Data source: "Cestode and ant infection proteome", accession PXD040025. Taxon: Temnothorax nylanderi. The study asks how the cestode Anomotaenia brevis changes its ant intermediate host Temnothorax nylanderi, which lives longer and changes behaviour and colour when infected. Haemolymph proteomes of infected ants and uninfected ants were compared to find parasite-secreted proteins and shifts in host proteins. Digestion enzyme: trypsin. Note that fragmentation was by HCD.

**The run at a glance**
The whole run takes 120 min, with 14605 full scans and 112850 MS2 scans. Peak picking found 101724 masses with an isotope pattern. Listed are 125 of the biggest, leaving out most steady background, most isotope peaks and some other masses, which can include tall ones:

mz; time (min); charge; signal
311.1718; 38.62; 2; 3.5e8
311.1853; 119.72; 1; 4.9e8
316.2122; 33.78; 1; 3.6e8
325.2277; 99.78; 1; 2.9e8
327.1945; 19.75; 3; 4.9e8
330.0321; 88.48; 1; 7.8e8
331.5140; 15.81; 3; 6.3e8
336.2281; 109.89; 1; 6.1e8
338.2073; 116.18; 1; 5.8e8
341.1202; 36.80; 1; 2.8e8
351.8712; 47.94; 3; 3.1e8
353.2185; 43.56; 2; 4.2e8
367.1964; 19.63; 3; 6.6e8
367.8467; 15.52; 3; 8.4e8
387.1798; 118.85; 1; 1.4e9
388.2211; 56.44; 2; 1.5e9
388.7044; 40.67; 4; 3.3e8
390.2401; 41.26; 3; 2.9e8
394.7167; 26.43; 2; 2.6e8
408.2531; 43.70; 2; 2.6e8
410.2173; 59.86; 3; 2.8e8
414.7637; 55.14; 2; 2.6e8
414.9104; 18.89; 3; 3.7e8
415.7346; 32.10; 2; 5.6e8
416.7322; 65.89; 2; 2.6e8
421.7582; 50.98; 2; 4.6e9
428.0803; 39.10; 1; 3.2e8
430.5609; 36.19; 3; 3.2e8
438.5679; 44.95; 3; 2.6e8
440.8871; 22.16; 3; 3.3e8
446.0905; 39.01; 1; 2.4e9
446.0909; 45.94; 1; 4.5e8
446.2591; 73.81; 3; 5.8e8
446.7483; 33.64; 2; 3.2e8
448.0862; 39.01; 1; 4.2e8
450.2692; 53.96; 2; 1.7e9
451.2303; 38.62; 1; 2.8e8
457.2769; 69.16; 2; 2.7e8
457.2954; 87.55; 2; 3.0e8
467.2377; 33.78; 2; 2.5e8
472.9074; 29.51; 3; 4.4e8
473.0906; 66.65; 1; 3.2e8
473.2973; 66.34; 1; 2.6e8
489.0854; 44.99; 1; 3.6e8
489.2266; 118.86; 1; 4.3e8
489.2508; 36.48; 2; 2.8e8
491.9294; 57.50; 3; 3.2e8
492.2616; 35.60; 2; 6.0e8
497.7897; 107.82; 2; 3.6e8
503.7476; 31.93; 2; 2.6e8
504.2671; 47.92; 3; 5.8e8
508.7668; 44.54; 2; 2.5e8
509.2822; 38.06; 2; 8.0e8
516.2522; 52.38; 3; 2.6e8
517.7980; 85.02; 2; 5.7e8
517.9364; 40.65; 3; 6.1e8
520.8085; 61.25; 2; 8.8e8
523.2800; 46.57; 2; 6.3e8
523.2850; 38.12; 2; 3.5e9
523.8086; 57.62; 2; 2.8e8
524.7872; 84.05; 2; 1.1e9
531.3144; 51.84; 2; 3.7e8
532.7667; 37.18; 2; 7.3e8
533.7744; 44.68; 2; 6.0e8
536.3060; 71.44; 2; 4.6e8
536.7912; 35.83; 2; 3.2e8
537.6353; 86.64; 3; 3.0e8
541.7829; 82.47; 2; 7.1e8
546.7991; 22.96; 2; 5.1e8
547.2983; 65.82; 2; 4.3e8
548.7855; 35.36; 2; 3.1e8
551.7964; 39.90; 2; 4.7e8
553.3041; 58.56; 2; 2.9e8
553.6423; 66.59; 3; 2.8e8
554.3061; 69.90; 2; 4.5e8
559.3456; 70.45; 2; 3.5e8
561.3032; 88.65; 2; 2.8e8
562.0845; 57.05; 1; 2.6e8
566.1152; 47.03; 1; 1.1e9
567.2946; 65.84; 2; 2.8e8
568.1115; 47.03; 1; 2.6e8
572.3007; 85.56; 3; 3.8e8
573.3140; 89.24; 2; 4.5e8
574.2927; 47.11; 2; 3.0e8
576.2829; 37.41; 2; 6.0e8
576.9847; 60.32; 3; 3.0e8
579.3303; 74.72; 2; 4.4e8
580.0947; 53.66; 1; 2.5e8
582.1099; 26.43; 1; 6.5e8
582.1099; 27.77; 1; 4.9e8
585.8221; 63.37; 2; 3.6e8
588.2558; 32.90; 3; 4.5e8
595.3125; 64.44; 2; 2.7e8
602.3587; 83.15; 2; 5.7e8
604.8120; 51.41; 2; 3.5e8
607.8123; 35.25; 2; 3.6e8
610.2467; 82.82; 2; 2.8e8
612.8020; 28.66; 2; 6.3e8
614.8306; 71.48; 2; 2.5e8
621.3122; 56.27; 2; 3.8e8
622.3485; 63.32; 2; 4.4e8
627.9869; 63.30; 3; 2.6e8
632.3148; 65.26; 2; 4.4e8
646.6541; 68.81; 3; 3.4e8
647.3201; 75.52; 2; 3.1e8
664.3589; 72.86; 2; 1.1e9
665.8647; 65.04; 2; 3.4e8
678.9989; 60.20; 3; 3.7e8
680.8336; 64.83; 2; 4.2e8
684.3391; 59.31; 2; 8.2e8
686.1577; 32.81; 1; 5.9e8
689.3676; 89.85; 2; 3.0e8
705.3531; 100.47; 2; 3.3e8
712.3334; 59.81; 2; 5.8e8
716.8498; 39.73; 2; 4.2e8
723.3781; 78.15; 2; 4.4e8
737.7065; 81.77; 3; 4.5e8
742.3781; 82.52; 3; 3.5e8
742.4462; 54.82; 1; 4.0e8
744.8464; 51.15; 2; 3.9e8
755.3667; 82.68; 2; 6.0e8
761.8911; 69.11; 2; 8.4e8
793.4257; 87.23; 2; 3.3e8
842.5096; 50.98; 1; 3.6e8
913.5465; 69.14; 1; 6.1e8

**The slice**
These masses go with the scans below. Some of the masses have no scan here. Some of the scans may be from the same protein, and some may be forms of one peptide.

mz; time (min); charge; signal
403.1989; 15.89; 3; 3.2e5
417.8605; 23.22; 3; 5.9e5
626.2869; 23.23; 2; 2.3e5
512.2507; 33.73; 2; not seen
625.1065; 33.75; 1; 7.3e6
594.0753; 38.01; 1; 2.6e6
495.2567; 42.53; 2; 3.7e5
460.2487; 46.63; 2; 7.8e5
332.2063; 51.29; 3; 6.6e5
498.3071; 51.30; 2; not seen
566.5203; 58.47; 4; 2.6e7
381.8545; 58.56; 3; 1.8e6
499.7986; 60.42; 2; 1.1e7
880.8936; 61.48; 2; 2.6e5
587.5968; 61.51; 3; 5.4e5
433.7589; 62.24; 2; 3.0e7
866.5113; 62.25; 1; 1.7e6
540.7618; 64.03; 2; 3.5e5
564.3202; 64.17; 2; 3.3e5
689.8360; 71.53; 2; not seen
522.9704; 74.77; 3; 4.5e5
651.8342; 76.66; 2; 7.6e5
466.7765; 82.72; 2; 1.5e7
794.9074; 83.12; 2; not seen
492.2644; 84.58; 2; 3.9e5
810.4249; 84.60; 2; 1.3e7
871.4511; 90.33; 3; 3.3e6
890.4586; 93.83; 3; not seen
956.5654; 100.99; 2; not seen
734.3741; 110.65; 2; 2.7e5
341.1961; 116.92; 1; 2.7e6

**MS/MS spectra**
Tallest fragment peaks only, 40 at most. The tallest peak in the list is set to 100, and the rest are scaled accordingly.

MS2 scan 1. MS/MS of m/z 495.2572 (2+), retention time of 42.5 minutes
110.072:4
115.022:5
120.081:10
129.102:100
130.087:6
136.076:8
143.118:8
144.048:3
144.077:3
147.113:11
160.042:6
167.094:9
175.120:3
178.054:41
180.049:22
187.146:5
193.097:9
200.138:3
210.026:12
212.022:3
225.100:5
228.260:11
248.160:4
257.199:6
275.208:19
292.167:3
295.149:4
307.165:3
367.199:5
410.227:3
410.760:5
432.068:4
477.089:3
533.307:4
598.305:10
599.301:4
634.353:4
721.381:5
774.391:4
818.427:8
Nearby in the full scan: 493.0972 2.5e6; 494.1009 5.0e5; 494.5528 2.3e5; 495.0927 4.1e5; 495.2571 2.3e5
Fragment assignments:
147.113,y(1) +K
248.160,y(2) +T
533.307,y(4) +WV
634.353,y(5) +T
721.381,y(6) +S
818.427,y(7) +P
129.102,y(1)-18
130.087,y(1)-17
144.077,a(2)
What it could be:
1) NGPSTWVTK	fairly high

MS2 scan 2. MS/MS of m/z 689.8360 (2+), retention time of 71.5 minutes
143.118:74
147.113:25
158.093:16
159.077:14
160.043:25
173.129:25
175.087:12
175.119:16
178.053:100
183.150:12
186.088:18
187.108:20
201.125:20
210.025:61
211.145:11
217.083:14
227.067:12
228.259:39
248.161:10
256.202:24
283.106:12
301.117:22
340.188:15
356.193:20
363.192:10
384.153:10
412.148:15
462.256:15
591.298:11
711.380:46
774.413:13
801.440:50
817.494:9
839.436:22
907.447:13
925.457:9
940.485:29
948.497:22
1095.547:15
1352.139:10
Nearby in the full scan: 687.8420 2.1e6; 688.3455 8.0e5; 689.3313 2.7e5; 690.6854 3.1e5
Fragment assignments:
147.113,y(1) +K
248.161,y(2) +T
363.192,y(3) +D
462.256,y(4) +V
591.298,y(5) +E
801.440,y(7) +PI
948.497,y(8) +F
227.067,b(2)-18
412.148,b(4)-18
217.083,a(2)
340.188,PIE internal
What it could be:
1) EDGQFPIEVDTK with an M+1 precursor	high

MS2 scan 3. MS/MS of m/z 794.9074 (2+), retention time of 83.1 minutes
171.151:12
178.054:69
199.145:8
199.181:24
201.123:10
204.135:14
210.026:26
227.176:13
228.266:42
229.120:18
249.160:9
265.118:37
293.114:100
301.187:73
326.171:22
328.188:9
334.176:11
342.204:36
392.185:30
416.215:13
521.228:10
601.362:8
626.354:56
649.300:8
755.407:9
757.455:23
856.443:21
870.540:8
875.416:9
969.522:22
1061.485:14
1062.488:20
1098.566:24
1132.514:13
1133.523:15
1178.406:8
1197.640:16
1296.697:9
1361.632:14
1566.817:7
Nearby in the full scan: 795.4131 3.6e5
Fragment assignments:
204.135,y(2) +GK
301.187,y(3) +P
416.215,y(4) +D
626.354,y(6) +PI
856.443,y(8) +TE
969.522,y(9) +I
1098.566,y(10) +E
1197.640,y(11) +V
1296.697,y(12) +V
293.114,b(2) +YE
392.185,b(3) +V
265.118,a(2)
171.151,VV-28 internal
199.145,VV internal
201.123,EV-28 internal
229.120,EV internal
326.171,PID internal
328.188,EVV internal
342.204,VEI internal
What it could be:
1) YEVVEITEPIDPGK	high

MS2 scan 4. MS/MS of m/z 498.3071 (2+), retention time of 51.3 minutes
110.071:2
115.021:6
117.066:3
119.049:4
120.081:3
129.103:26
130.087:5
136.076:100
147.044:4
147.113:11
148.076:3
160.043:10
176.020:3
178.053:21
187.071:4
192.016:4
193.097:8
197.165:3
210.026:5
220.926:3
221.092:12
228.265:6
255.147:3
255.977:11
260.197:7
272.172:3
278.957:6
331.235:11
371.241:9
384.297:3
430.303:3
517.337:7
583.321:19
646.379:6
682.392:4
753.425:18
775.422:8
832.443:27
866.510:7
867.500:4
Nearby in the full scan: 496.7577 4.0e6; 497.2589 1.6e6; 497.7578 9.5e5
Fragment assignments:
272.172,y(2) +PR
371.241,y(3) +V
583.321,y(5) +PD
682.392,y(6) +V
753.425,y(7) +A
866.510,y(8) +L
255.147,y(2)-17
What it could be:
1) KLAVPDVPR with an M+1 precursor	high

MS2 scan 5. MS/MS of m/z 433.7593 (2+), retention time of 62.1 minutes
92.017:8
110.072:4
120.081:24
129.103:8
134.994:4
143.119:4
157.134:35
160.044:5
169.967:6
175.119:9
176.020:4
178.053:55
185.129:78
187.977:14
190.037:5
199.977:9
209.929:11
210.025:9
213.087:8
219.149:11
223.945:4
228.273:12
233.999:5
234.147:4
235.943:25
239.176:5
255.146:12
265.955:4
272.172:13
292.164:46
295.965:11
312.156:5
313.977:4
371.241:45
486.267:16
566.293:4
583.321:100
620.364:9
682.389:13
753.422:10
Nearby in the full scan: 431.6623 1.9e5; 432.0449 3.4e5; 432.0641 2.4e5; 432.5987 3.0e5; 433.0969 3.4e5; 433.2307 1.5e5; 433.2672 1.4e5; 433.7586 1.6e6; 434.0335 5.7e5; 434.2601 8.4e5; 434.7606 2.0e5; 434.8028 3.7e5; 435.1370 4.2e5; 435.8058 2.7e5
Fragment assignments:
175.119,y(1) +R
272.172,y(2) +P
371.241,y(3) +V
486.267,y(4) +D
583.321,y(5) +P
292.164,y(5)(2+)
682.389,y(6) +V
753.422,y(7) +A
185.129,b(2) +LA
255.146,y(2)-17
566.293,y(5)-17
157.134,a(2)
213.087,PD internal
312.156,VPD internal
What it could be:
1) LAVPDVPR	high

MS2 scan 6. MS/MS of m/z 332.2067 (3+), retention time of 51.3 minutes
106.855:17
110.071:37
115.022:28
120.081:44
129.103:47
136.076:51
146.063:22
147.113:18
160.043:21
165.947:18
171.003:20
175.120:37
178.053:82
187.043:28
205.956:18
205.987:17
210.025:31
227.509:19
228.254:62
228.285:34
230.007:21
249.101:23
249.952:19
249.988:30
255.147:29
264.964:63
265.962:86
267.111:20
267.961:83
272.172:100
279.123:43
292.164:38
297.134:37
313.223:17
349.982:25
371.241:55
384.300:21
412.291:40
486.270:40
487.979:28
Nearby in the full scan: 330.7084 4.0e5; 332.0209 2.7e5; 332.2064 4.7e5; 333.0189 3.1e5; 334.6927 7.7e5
Relative to scan 5, the neutral mass is about 128.09 Da heavier. The peaks in common include that scan's y(1), y(2), y(3), y(4) and y(5)(2+). Moved by the same mass: scan 5's b(2) to 313.223 (b(3) here).
Fragment assignments:
175.120,y(1) +R
272.172,y(2) +P
371.241,y(3) +V
486.270,y(4) +D
292.164,y(5)(2+) +P
313.223,b(3) +KLA
412.291,b(4) +V
255.147,y(2)-17
384.300,a(4)
What it could be:
1) KLAVPDVPR	high

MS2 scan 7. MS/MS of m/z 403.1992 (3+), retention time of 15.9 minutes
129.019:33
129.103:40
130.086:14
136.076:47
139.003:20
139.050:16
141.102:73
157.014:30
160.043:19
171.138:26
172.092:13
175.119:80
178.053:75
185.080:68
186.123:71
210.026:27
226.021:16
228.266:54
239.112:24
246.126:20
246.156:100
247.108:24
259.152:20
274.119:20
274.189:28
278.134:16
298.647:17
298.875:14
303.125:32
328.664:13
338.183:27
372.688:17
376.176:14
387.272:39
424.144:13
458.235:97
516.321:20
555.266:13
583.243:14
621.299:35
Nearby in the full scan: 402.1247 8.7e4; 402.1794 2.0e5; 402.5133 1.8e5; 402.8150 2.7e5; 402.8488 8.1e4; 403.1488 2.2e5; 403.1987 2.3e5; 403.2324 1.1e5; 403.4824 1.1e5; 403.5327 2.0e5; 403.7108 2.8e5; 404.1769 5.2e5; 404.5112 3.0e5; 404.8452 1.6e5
Fragment assignments:
175.119,y(1) +R
274.189,y(2) +V
387.272,y(3) +L
516.321,y(4) +E
239.112,b(2) +TH
376.176,b(3) +H
303.125,b(5)(2+) +ND
What it could be:
1) THHNDSELVR	high

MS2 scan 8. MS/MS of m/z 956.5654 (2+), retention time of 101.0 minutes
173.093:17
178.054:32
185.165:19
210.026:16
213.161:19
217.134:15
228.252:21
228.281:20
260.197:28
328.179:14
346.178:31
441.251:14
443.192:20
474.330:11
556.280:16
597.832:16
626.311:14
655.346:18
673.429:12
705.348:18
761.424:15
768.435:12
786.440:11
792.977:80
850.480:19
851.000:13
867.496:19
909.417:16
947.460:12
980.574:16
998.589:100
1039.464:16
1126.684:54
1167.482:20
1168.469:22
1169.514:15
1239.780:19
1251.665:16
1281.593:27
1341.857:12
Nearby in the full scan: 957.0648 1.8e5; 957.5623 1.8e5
Fragment assignments:
260.197,y(2) +IK
474.330,y(4) +TI
673.429,y(6) +AQ
998.589,y(9) +PID
1126.684,y(10) +K
1239.780,y(11) +I
792.977,y(14)(2+) +PFT
850.480,y(15)(2+) +D
213.161,b(2) +VI
786.440,b(7)
980.574,y(9)-18
655.346,b(6)-18
768.435,b(7)-18
761.424,b(14)-18(2+)
185.165,a(2)
346.178,PFT internal
What it could be:
1) VIDPFTIKPIDAQTIIK	high

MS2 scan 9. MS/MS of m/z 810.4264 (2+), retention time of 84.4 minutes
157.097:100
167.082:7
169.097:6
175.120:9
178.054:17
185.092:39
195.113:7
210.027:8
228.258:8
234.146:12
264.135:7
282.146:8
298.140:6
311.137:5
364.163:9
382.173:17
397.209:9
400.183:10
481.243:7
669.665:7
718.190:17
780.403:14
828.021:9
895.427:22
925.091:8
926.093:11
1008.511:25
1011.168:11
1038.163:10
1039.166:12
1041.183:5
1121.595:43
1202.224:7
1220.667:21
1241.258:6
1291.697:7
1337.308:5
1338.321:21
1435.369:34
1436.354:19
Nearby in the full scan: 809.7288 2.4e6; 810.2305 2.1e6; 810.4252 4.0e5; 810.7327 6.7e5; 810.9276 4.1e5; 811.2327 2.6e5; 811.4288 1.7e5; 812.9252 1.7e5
Fragment assignments:
175.120,y(1) +R
780.403,y(7)
895.427,y(8) +D
1008.511,y(9) +L
1121.595,y(10) +L
1220.667,y(11) +V
1291.697,y(12) +A
400.183,b(5)
311.137,b(4)-18
382.173,b(5)-18
481.243,b(6)-18
What it could be:
1) SGPSAVLLDNYGISAR	fairly high

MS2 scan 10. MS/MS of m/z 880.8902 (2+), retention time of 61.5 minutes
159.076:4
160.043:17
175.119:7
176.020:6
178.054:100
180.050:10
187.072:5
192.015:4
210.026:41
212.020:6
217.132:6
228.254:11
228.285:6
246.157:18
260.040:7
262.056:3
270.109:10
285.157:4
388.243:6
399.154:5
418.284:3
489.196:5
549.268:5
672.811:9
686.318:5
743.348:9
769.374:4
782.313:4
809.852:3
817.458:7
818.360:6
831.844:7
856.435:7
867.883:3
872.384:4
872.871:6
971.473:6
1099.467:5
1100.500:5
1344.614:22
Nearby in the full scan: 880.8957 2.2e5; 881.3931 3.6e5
Fragment assignments:
175.119,y(1) +R
246.157,y(2) +A
549.268,y(5) +STD
686.318,y(6) +H
743.348,y(7) +G
856.435,y(8) +I
971.473,y(9) +D
1100.500,y(10) +E
1344.614,y(12) +PF
672.811,y(12)(2+)
187.072,b(2) +DA
270.109,b(3)-18
399.154,b(4)-18
159.076,a(2)
872.384,precursor-17(2+)
489.196,PFED internal
What it could be:
1) DATEPFEDIGHSTDAR	high

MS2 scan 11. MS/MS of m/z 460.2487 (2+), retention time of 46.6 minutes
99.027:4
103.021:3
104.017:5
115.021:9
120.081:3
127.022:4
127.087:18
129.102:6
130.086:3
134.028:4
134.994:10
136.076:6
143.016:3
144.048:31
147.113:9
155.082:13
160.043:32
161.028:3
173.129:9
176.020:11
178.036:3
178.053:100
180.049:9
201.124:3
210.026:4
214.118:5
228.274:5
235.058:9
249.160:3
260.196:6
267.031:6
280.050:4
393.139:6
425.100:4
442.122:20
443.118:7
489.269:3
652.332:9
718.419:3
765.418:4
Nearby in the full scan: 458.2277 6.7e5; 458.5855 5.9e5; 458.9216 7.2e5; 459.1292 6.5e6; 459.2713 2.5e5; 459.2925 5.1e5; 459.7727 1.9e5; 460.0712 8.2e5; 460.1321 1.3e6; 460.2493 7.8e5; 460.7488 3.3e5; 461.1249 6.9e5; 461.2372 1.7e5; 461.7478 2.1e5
Fragment assignments:
147.113,y(1) +K
260.196,y(2) +L
489.269,y(4) +ND
652.332,y(5) +Y
765.418,y(6) +I
155.082,b(2) +GP
129.102,y(1)-18
130.086,y(1)-17
127.087,a(2)
136.076,imm. Y
What it could be:
1) GPIYNDLK	high

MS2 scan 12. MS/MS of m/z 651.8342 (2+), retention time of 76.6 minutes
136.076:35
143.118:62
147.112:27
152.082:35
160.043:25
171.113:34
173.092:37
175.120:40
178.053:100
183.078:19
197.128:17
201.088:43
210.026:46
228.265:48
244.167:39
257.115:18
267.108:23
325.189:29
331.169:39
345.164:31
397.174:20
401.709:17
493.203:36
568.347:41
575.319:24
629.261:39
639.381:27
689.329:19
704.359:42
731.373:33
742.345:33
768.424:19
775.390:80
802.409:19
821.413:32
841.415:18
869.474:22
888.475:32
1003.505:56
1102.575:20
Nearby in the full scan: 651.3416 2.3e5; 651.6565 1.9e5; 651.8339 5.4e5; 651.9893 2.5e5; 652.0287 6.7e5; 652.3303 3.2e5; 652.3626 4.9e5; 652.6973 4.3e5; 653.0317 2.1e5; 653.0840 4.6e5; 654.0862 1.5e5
Fragment assignments:
175.120,y(1) +R
575.319,y(5)
704.359,y(6) +E
775.390,y(7) +A
888.475,y(8) +L
1003.505,y(9) +D
1102.575,y(10) +V
201.088,b(2) +EA
183.078,b(2)-18
397.174,b(4)-18
173.092,a(2)
What it could be:
1) EAVDLAETLADR	high
Probable second peptide in the scan: VAPEEHPVLLTEAPLNPK, charge 3, m/z 652.03; its peaks: y(1) 147.112, b(2) 171.113, y(2) 244.167, y(5) 568.347, y(6) 639.381, y(7) 768.424, y(8) 869.474

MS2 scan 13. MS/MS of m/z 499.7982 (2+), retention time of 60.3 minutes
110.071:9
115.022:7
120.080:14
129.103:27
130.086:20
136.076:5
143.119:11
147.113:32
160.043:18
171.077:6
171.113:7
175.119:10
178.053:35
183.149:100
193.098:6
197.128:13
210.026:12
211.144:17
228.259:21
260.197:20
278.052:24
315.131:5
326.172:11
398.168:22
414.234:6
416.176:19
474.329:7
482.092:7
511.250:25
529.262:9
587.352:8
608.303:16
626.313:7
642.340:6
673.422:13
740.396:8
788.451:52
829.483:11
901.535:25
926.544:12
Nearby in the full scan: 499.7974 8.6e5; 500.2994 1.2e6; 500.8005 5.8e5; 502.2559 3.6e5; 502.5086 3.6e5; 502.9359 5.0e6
Against scan 8, the neutral mass is about 913.53 Da lighter. The peaks in common include that scan's y(2), y(4) and y(6).
Fragment assignments:
147.113,y(1) +K
260.197,y(2) +I
474.329,y(4) +TI
673.422,y(6) +AQ
788.451,y(7) +D
901.535,y(8) +I
211.144,b(2) +PI
326.172,b(3) +D
626.313,b(6) +AQT
129.103,y(1)-18
130.086,y(1)-17
608.303,b(6)-18
183.149,a(2)
315.131,DAQ internal
414.234,AQTI internal
416.176,DAQT internal
What it could be:
1) PIDAQTIIK	high

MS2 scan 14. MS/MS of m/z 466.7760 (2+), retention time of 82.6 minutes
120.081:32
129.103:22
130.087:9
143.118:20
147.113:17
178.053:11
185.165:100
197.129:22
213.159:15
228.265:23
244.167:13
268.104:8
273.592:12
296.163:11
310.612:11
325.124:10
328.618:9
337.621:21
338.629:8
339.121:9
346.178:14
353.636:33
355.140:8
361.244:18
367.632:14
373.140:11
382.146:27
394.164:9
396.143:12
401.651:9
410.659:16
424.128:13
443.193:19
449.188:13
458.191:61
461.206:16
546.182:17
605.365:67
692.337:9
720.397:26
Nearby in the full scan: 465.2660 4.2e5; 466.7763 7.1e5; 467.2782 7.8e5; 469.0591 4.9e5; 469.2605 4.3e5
Fragment assignments:
147.113,y(1) +K
361.244,y(3) +TI
605.365,y(5) +PF
720.397,y(6) +D
213.159,b(2) +VI
129.103,y(1)-18
130.087,y(1)-17
185.165,a(2)
346.178,PFT internal
461.206,DPFT internal
120.081,imm. F
What it could be:
1) VIDPFTIK	fairly high

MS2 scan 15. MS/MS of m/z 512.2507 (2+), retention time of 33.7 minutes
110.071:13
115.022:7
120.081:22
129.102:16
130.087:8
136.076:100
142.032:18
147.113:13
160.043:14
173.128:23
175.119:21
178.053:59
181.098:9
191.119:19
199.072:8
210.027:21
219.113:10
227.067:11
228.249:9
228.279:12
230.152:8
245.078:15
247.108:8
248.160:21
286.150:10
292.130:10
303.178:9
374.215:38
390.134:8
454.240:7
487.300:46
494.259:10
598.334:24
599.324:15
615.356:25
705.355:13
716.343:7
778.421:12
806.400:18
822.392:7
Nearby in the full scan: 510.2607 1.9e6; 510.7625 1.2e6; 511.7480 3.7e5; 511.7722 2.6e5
Fragment assignments:
175.119,y(1) +R
303.178,y(2) +Q
374.215,y(3) +A
487.300,y(4) +L
615.356,y(5) +Q
778.421,y(6) +Y
245.078,b(2) +ED
286.150,y(2)-17
598.334,y(5)-17
227.067,b(2)-18
390.134,b(3)-18
292.130,YQ internal
136.076,imm. Y
What it could be:
1) EDYQLAQR with an M+1 precursor	high

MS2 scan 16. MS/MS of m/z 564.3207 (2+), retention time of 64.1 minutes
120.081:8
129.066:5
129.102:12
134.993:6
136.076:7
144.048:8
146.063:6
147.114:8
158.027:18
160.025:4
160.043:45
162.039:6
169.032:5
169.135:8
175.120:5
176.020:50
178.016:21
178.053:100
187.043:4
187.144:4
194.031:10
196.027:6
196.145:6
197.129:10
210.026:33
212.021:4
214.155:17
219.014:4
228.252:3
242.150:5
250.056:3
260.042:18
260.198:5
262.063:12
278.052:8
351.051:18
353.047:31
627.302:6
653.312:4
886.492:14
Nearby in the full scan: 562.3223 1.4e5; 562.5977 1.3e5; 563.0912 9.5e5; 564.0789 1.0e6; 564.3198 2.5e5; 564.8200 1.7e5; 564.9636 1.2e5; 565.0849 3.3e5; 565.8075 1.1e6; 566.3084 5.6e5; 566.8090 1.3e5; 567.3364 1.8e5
Fragment assignments:
147.114,y(1) +K
260.198,y(2) +I
886.492,y(8)
242.150,b(2) +QI
129.102,y(1)-18
214.155,a(2)
What it could be:
1) QIPVDSVEIK	fairly high

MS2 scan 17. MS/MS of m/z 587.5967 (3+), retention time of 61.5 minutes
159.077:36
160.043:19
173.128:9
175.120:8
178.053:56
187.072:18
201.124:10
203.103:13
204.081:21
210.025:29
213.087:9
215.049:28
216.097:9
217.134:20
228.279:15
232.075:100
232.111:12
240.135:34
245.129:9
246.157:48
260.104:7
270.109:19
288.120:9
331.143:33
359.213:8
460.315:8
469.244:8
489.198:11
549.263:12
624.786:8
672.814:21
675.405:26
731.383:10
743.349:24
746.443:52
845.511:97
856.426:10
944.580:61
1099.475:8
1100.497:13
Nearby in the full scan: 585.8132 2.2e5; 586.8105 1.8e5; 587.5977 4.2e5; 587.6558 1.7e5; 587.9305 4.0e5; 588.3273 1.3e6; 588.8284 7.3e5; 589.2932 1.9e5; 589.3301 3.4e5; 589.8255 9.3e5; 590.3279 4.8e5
The same neutral mass as scan 10, at another charge and at about the same time. Shared peaks include that scan's b(2), y(1), y(2), y(5), y(7), y(8), y(10) and y(12)(2+).
Fragment assignments:
175.120,y(1) +R
246.157,y(2) +A
549.263,y(5) +STD
743.349,y(7) +GH
856.426,y(8) +I
1100.497,y(10) +ED
672.814,y(12)(2+) +PF
187.072,b(2) +DA
288.120,b(3) +T
270.109,b(3)-18
159.077,a(2)
489.198,PFED internal
What it could be:
1) DATEPFEDIGHSTDAR	high

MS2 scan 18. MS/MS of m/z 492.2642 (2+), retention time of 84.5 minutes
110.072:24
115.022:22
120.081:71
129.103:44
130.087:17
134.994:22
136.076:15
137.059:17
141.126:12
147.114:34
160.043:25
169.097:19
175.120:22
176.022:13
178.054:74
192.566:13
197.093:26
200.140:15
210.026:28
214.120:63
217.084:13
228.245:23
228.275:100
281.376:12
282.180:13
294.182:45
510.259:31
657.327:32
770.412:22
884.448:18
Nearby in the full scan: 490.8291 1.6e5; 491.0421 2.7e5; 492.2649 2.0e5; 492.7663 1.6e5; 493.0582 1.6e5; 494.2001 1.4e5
Fragment assignments:
147.114,y(1) +K
294.182,y(2) +F
510.259,y(4) +TD
657.327,y(5) +F
770.412,y(6) +L
884.448,y(7) +N
214.120,b(2) +VN
129.103,y(1)-18
130.087,y(1)-17
197.093,b(2)-17
217.084,TD internal
120.081,imm. F
What it could be:
1) VNLFTDFK	high

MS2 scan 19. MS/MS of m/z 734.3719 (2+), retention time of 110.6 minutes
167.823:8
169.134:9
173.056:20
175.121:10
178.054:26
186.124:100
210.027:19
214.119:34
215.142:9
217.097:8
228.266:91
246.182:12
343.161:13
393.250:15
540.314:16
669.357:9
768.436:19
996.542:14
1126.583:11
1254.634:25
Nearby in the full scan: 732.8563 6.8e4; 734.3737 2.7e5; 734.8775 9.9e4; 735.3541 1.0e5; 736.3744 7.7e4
Fragment assignments:
246.182,y(2) +VK
393.250,y(3) +F
540.314,y(4) +F
669.357,y(5) +E
768.436,y(6) +V
996.542,y(8) +EV
1254.634,y(10) +EE
214.119,b(2) +NV
343.161,b(3) +E
186.124,a(2)
What it could be:
1) NVEEEVVEFFVK	high

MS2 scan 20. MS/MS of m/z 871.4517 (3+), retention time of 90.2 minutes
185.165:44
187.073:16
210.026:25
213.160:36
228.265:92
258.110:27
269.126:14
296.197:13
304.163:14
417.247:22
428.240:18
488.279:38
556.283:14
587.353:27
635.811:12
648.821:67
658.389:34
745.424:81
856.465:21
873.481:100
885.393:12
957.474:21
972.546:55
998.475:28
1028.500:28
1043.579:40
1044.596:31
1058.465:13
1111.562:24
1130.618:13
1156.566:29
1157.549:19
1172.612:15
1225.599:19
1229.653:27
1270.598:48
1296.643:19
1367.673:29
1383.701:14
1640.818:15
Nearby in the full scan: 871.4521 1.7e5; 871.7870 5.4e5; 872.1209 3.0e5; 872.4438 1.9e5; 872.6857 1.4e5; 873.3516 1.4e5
Fragment assignments:
304.163,y(2) +ER
417.247,y(3) +L
488.279,y(4) +A
587.353,y(5) +V
658.389,y(6) +A
745.424,y(7) +S
873.481,y(8) +Q
972.546,y(9) +V
1043.579,y(10) +A
1172.612,y(11) +E
1229.653,y(12) +G
213.160,b(2) +IV
957.474,b(8)
1028.500,b(9) +A
1156.566,b(10) +Q
1270.598,b(12) +GG
635.811,b(12)(2+)
1383.701,b(13) +L
1640.818,b(16) +GEA
856.465,y(8)-17
428.240,y(8)-18(2+)
296.197,b(3)-18
185.165,a(2)
187.073,GE internal
258.110,GEA internal
What it could be:
1) IVTVEDHYAQGGLGEAVQSAVALER	high

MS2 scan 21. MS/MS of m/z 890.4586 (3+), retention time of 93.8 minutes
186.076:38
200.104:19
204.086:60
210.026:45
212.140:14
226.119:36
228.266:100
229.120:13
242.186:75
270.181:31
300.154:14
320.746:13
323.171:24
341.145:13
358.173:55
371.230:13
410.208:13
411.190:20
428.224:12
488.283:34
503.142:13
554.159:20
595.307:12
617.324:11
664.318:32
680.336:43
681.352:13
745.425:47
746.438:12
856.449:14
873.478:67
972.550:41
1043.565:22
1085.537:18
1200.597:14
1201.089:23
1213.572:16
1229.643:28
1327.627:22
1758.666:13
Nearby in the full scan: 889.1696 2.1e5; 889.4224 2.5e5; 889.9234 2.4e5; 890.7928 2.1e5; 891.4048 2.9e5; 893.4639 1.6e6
Fragment assignments:
488.283,y(4)
745.425,y(7) +SAV
873.478,y(8) +Q
972.550,y(9) +V
1229.643,y(12) +GEA
1200.597,y(23)(2+)
270.181,b(2) +[+57.0215]-IV
371.230,b(3) +T
1085.537,b(9)
1213.572,b(10) +Q
1327.627,b(12) +GG
664.318,b(12)(2+)
856.449,y(8)-17
242.186,a(2)
200.104,AQ internal
229.120,VE internal
300.154,LGE internal
1201.089,y(23)(2+) 13C
What it could be:
1) [+57.0215]-IVTVEDHYAQGGLGEAVQSAVALER	very low

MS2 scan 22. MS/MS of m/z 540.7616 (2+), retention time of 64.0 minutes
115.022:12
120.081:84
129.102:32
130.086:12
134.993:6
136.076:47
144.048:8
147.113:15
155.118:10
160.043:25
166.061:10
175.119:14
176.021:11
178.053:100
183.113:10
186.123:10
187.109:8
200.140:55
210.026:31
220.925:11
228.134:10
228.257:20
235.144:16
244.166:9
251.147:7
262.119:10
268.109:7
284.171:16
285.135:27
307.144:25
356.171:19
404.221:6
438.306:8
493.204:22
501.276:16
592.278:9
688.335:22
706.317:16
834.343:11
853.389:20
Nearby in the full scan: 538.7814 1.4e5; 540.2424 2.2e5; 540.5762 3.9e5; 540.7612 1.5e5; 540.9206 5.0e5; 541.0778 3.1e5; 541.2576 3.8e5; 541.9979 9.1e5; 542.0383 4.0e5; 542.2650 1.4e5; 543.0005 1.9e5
Fragment assignments:
147.113,y(1) +K
307.144,y(2) +C[+57.0215]
493.204,y(4) +AD
592.278,y(5) +V
706.317,y(6) +N
853.389,y(7) +F
228.134,b(2) +NL
129.102,y(1)-18
130.086,y(1)-17
200.140,a(2)
120.081,imm. F
What it could be:
1) NLFNVADC[+57.0215]K	high

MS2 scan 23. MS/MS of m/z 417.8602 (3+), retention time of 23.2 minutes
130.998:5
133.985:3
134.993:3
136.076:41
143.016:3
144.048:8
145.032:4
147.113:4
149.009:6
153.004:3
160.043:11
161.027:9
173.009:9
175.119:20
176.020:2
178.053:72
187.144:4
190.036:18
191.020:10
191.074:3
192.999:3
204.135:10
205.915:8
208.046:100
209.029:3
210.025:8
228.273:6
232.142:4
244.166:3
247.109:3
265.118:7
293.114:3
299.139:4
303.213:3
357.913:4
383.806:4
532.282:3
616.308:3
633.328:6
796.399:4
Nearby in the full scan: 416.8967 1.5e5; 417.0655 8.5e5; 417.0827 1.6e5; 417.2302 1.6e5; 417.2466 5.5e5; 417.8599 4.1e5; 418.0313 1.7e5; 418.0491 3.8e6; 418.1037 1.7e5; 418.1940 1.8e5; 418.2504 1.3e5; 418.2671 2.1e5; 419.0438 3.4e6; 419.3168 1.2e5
Fragment assignments:
147.113,y(1) +K
303.213,y(2) +R
532.282,y(4) +ND
633.328,y(5) +T
796.399,y(6) +Y
616.308,y(5)-17
299.139,a(2)
136.076,imm. Y
What it could be:
1) YYEYTNDRK	high

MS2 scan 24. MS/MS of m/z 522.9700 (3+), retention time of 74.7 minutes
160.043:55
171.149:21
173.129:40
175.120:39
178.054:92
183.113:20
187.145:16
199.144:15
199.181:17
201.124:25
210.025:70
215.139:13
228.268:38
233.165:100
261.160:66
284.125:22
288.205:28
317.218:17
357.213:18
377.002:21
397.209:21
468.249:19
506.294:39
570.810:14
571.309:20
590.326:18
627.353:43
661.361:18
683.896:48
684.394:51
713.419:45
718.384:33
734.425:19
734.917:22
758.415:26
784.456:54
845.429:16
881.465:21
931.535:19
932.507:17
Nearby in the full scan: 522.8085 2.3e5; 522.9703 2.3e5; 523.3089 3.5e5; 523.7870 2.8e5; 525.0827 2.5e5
Fragment assignments:
175.120,y(1) +R
288.205,y(2) +I
506.294,y(8)(2+)
570.810,y(9)(2+) +E
627.353,y(10)(2+) +L
683.896,y(11)(2+) +L
734.425,y(12)(2+) +T
201.124,b(2) +VT
881.465,y(7)-17
183.113,b(2)-18
173.129,a(2)
684.394,y(11)(2+) 13C
What it could be:
1) VTLLEIPNRNEIR	high

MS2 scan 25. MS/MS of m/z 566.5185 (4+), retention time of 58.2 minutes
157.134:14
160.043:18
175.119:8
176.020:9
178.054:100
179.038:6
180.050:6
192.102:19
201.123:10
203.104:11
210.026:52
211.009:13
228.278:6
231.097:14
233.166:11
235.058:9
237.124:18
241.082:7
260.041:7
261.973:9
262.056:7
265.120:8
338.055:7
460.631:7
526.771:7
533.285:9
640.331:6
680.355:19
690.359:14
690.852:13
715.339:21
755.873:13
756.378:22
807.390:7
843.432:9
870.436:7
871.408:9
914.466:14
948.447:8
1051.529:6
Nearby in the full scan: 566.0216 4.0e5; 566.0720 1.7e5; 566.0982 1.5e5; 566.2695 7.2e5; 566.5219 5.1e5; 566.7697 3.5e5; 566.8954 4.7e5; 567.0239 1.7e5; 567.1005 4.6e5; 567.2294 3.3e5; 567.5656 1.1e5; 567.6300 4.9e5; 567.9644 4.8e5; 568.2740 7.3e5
Fragment assignments: no ion series assigned
What it could be: no confident match

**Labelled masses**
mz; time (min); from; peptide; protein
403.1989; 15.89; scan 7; THHNDSELVR; GMP synthase (glutamine-hydrolyzing) (A0A6J1PUC9)
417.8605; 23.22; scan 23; YYEYTNDRK; Trehalase (A0A6J1REN7)
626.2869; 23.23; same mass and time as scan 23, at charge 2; YYEYTNDRK; Trehalase (A0A6J1REN7)
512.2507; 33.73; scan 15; EDYQLAQR with an M+1 precursor; Trehalase (A0A6J1REN7)
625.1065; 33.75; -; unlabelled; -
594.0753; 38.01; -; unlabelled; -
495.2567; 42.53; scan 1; NGPSTWVTK; Carbonic anhydrase (A0A6J1Q0K9)
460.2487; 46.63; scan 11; GPIYNDLK; Trehalase (A0A6J1REN7)
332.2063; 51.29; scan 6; KLAVPDVPR; transketolase (A0A6J1RE63)
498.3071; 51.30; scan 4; KLAVPDVPR with an M+1 precursor; transketolase (A0A6J1RE63)
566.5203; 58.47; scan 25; unlabelled; -
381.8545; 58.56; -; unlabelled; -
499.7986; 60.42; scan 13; PIDAQTIIK; transketolase (A0A6J1RE63)
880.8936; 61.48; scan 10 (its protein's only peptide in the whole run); DATEPFEDIGHSTDAR; Cytochrome b5 (A0A6J1Q2N4) (rests on one peptide)
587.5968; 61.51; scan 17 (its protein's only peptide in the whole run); DATEPFEDIGHSTDAR; Cytochrome b5 (A0A6J1Q2N4) (rests on one peptide)
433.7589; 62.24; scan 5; LAVPDVPR; transketolase (A0A6J1RE63)
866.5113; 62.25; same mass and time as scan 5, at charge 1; LAVPDVPR; transketolase (A0A6J1RE63)
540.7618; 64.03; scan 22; NLFNVADC[+57.0215]K; Eukaryotic translation initiation factor 3 subunit B (A0A6J1PFR8)
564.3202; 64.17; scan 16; QIPVDSVEIK; Eukaryotic translation initiation factor 3 subunit B (A0A6J1PFR8)
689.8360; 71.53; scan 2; EDGQFPIEVDTK with an M+1 precursor; GMP synthase (glutamine-hydrolyzing) (A0A6J1PUC9)
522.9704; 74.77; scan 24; VTLLEIPNRNEIR; Eukaryotic translation initiation factor 3 subunit B (A0A6J1PFR8)
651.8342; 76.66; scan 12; EAVDLAETLADR; Trehalase (A0A6J1REN7)
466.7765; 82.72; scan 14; VIDPFTIK; transketolase (A0A6J1RE63)
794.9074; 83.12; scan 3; YEVVEITEPIDPGK; Carbonic anhydrase (A0A6J1Q0K9)
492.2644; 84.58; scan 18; VNLFTDFK; Eukaryotic translation initiation factor 3 subunit B (A0A6J1PFR8)
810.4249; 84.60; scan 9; SGPSAVLLDNYGISAR; transketolase (A0A6J1RE63)
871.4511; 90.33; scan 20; IVTVEDHYAQGGLGEAVQSAVALER; transketolase (A0A6J1RE63)
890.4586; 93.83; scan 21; [+57.0215]-IVTVEDHYAQGGLGEAVQSAVALER (only a guess); transketolase (A0A6J1RE63), if the peptide is right
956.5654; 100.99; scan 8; VIDPFTIKPIDAQTIIK; transketolase (A0A6J1RE63)
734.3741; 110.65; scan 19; NVEEEVVEFFVK; Eukaryotic translation initiation factor 3 subunit B (A0A6J1PFR8)
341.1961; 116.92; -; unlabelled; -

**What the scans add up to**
- Scans 1 and 3: 2 peptides of Carbonic anhydrase (LOC112456588, A0A6J1Q0K9, Temnothorax curvispinosus). These scans cover residues 12-20 and 174-187 of its 305 residues.
- Scans 2 and 7: 2 peptides of GMP synthase (glutamine-hydrolyzing) (LOC112455258, A0A6J1PUC9, Temnothorax curvispinosus). These scans cover residues 127-138 and 409-418 of its 716 residues.
- Scans 4, 5, 6, 8, 9, 13, 14 and 20: 7 peptides of transketolase (LOC112468349, A0A6J1RE63, Temnothorax curvispinosus). These scans cover residues 531-547, 556-580 and 586-610 of its 622 residues. Scan 21 may belong here too.
- Scans 11, 12, 15 and 23: 4 peptides of Trehalase (LOC112468337, A0A6J1REN7, Temnothorax curvispinosus). These scans cover residues 252-260, 310-317, 324-331 and 509-520 of its 592 residues.
- Scans 16, 18, 19, 22 and 24: 5 peptides of Eukaryotic translation initiation factor 3 subunit B (LOC112452425, A0A6J1PFR8, Temnothorax curvispinosus). These scans cover residues 109-116, 342-354, 357-365, 409-418 and 649-660 of its 669 residues.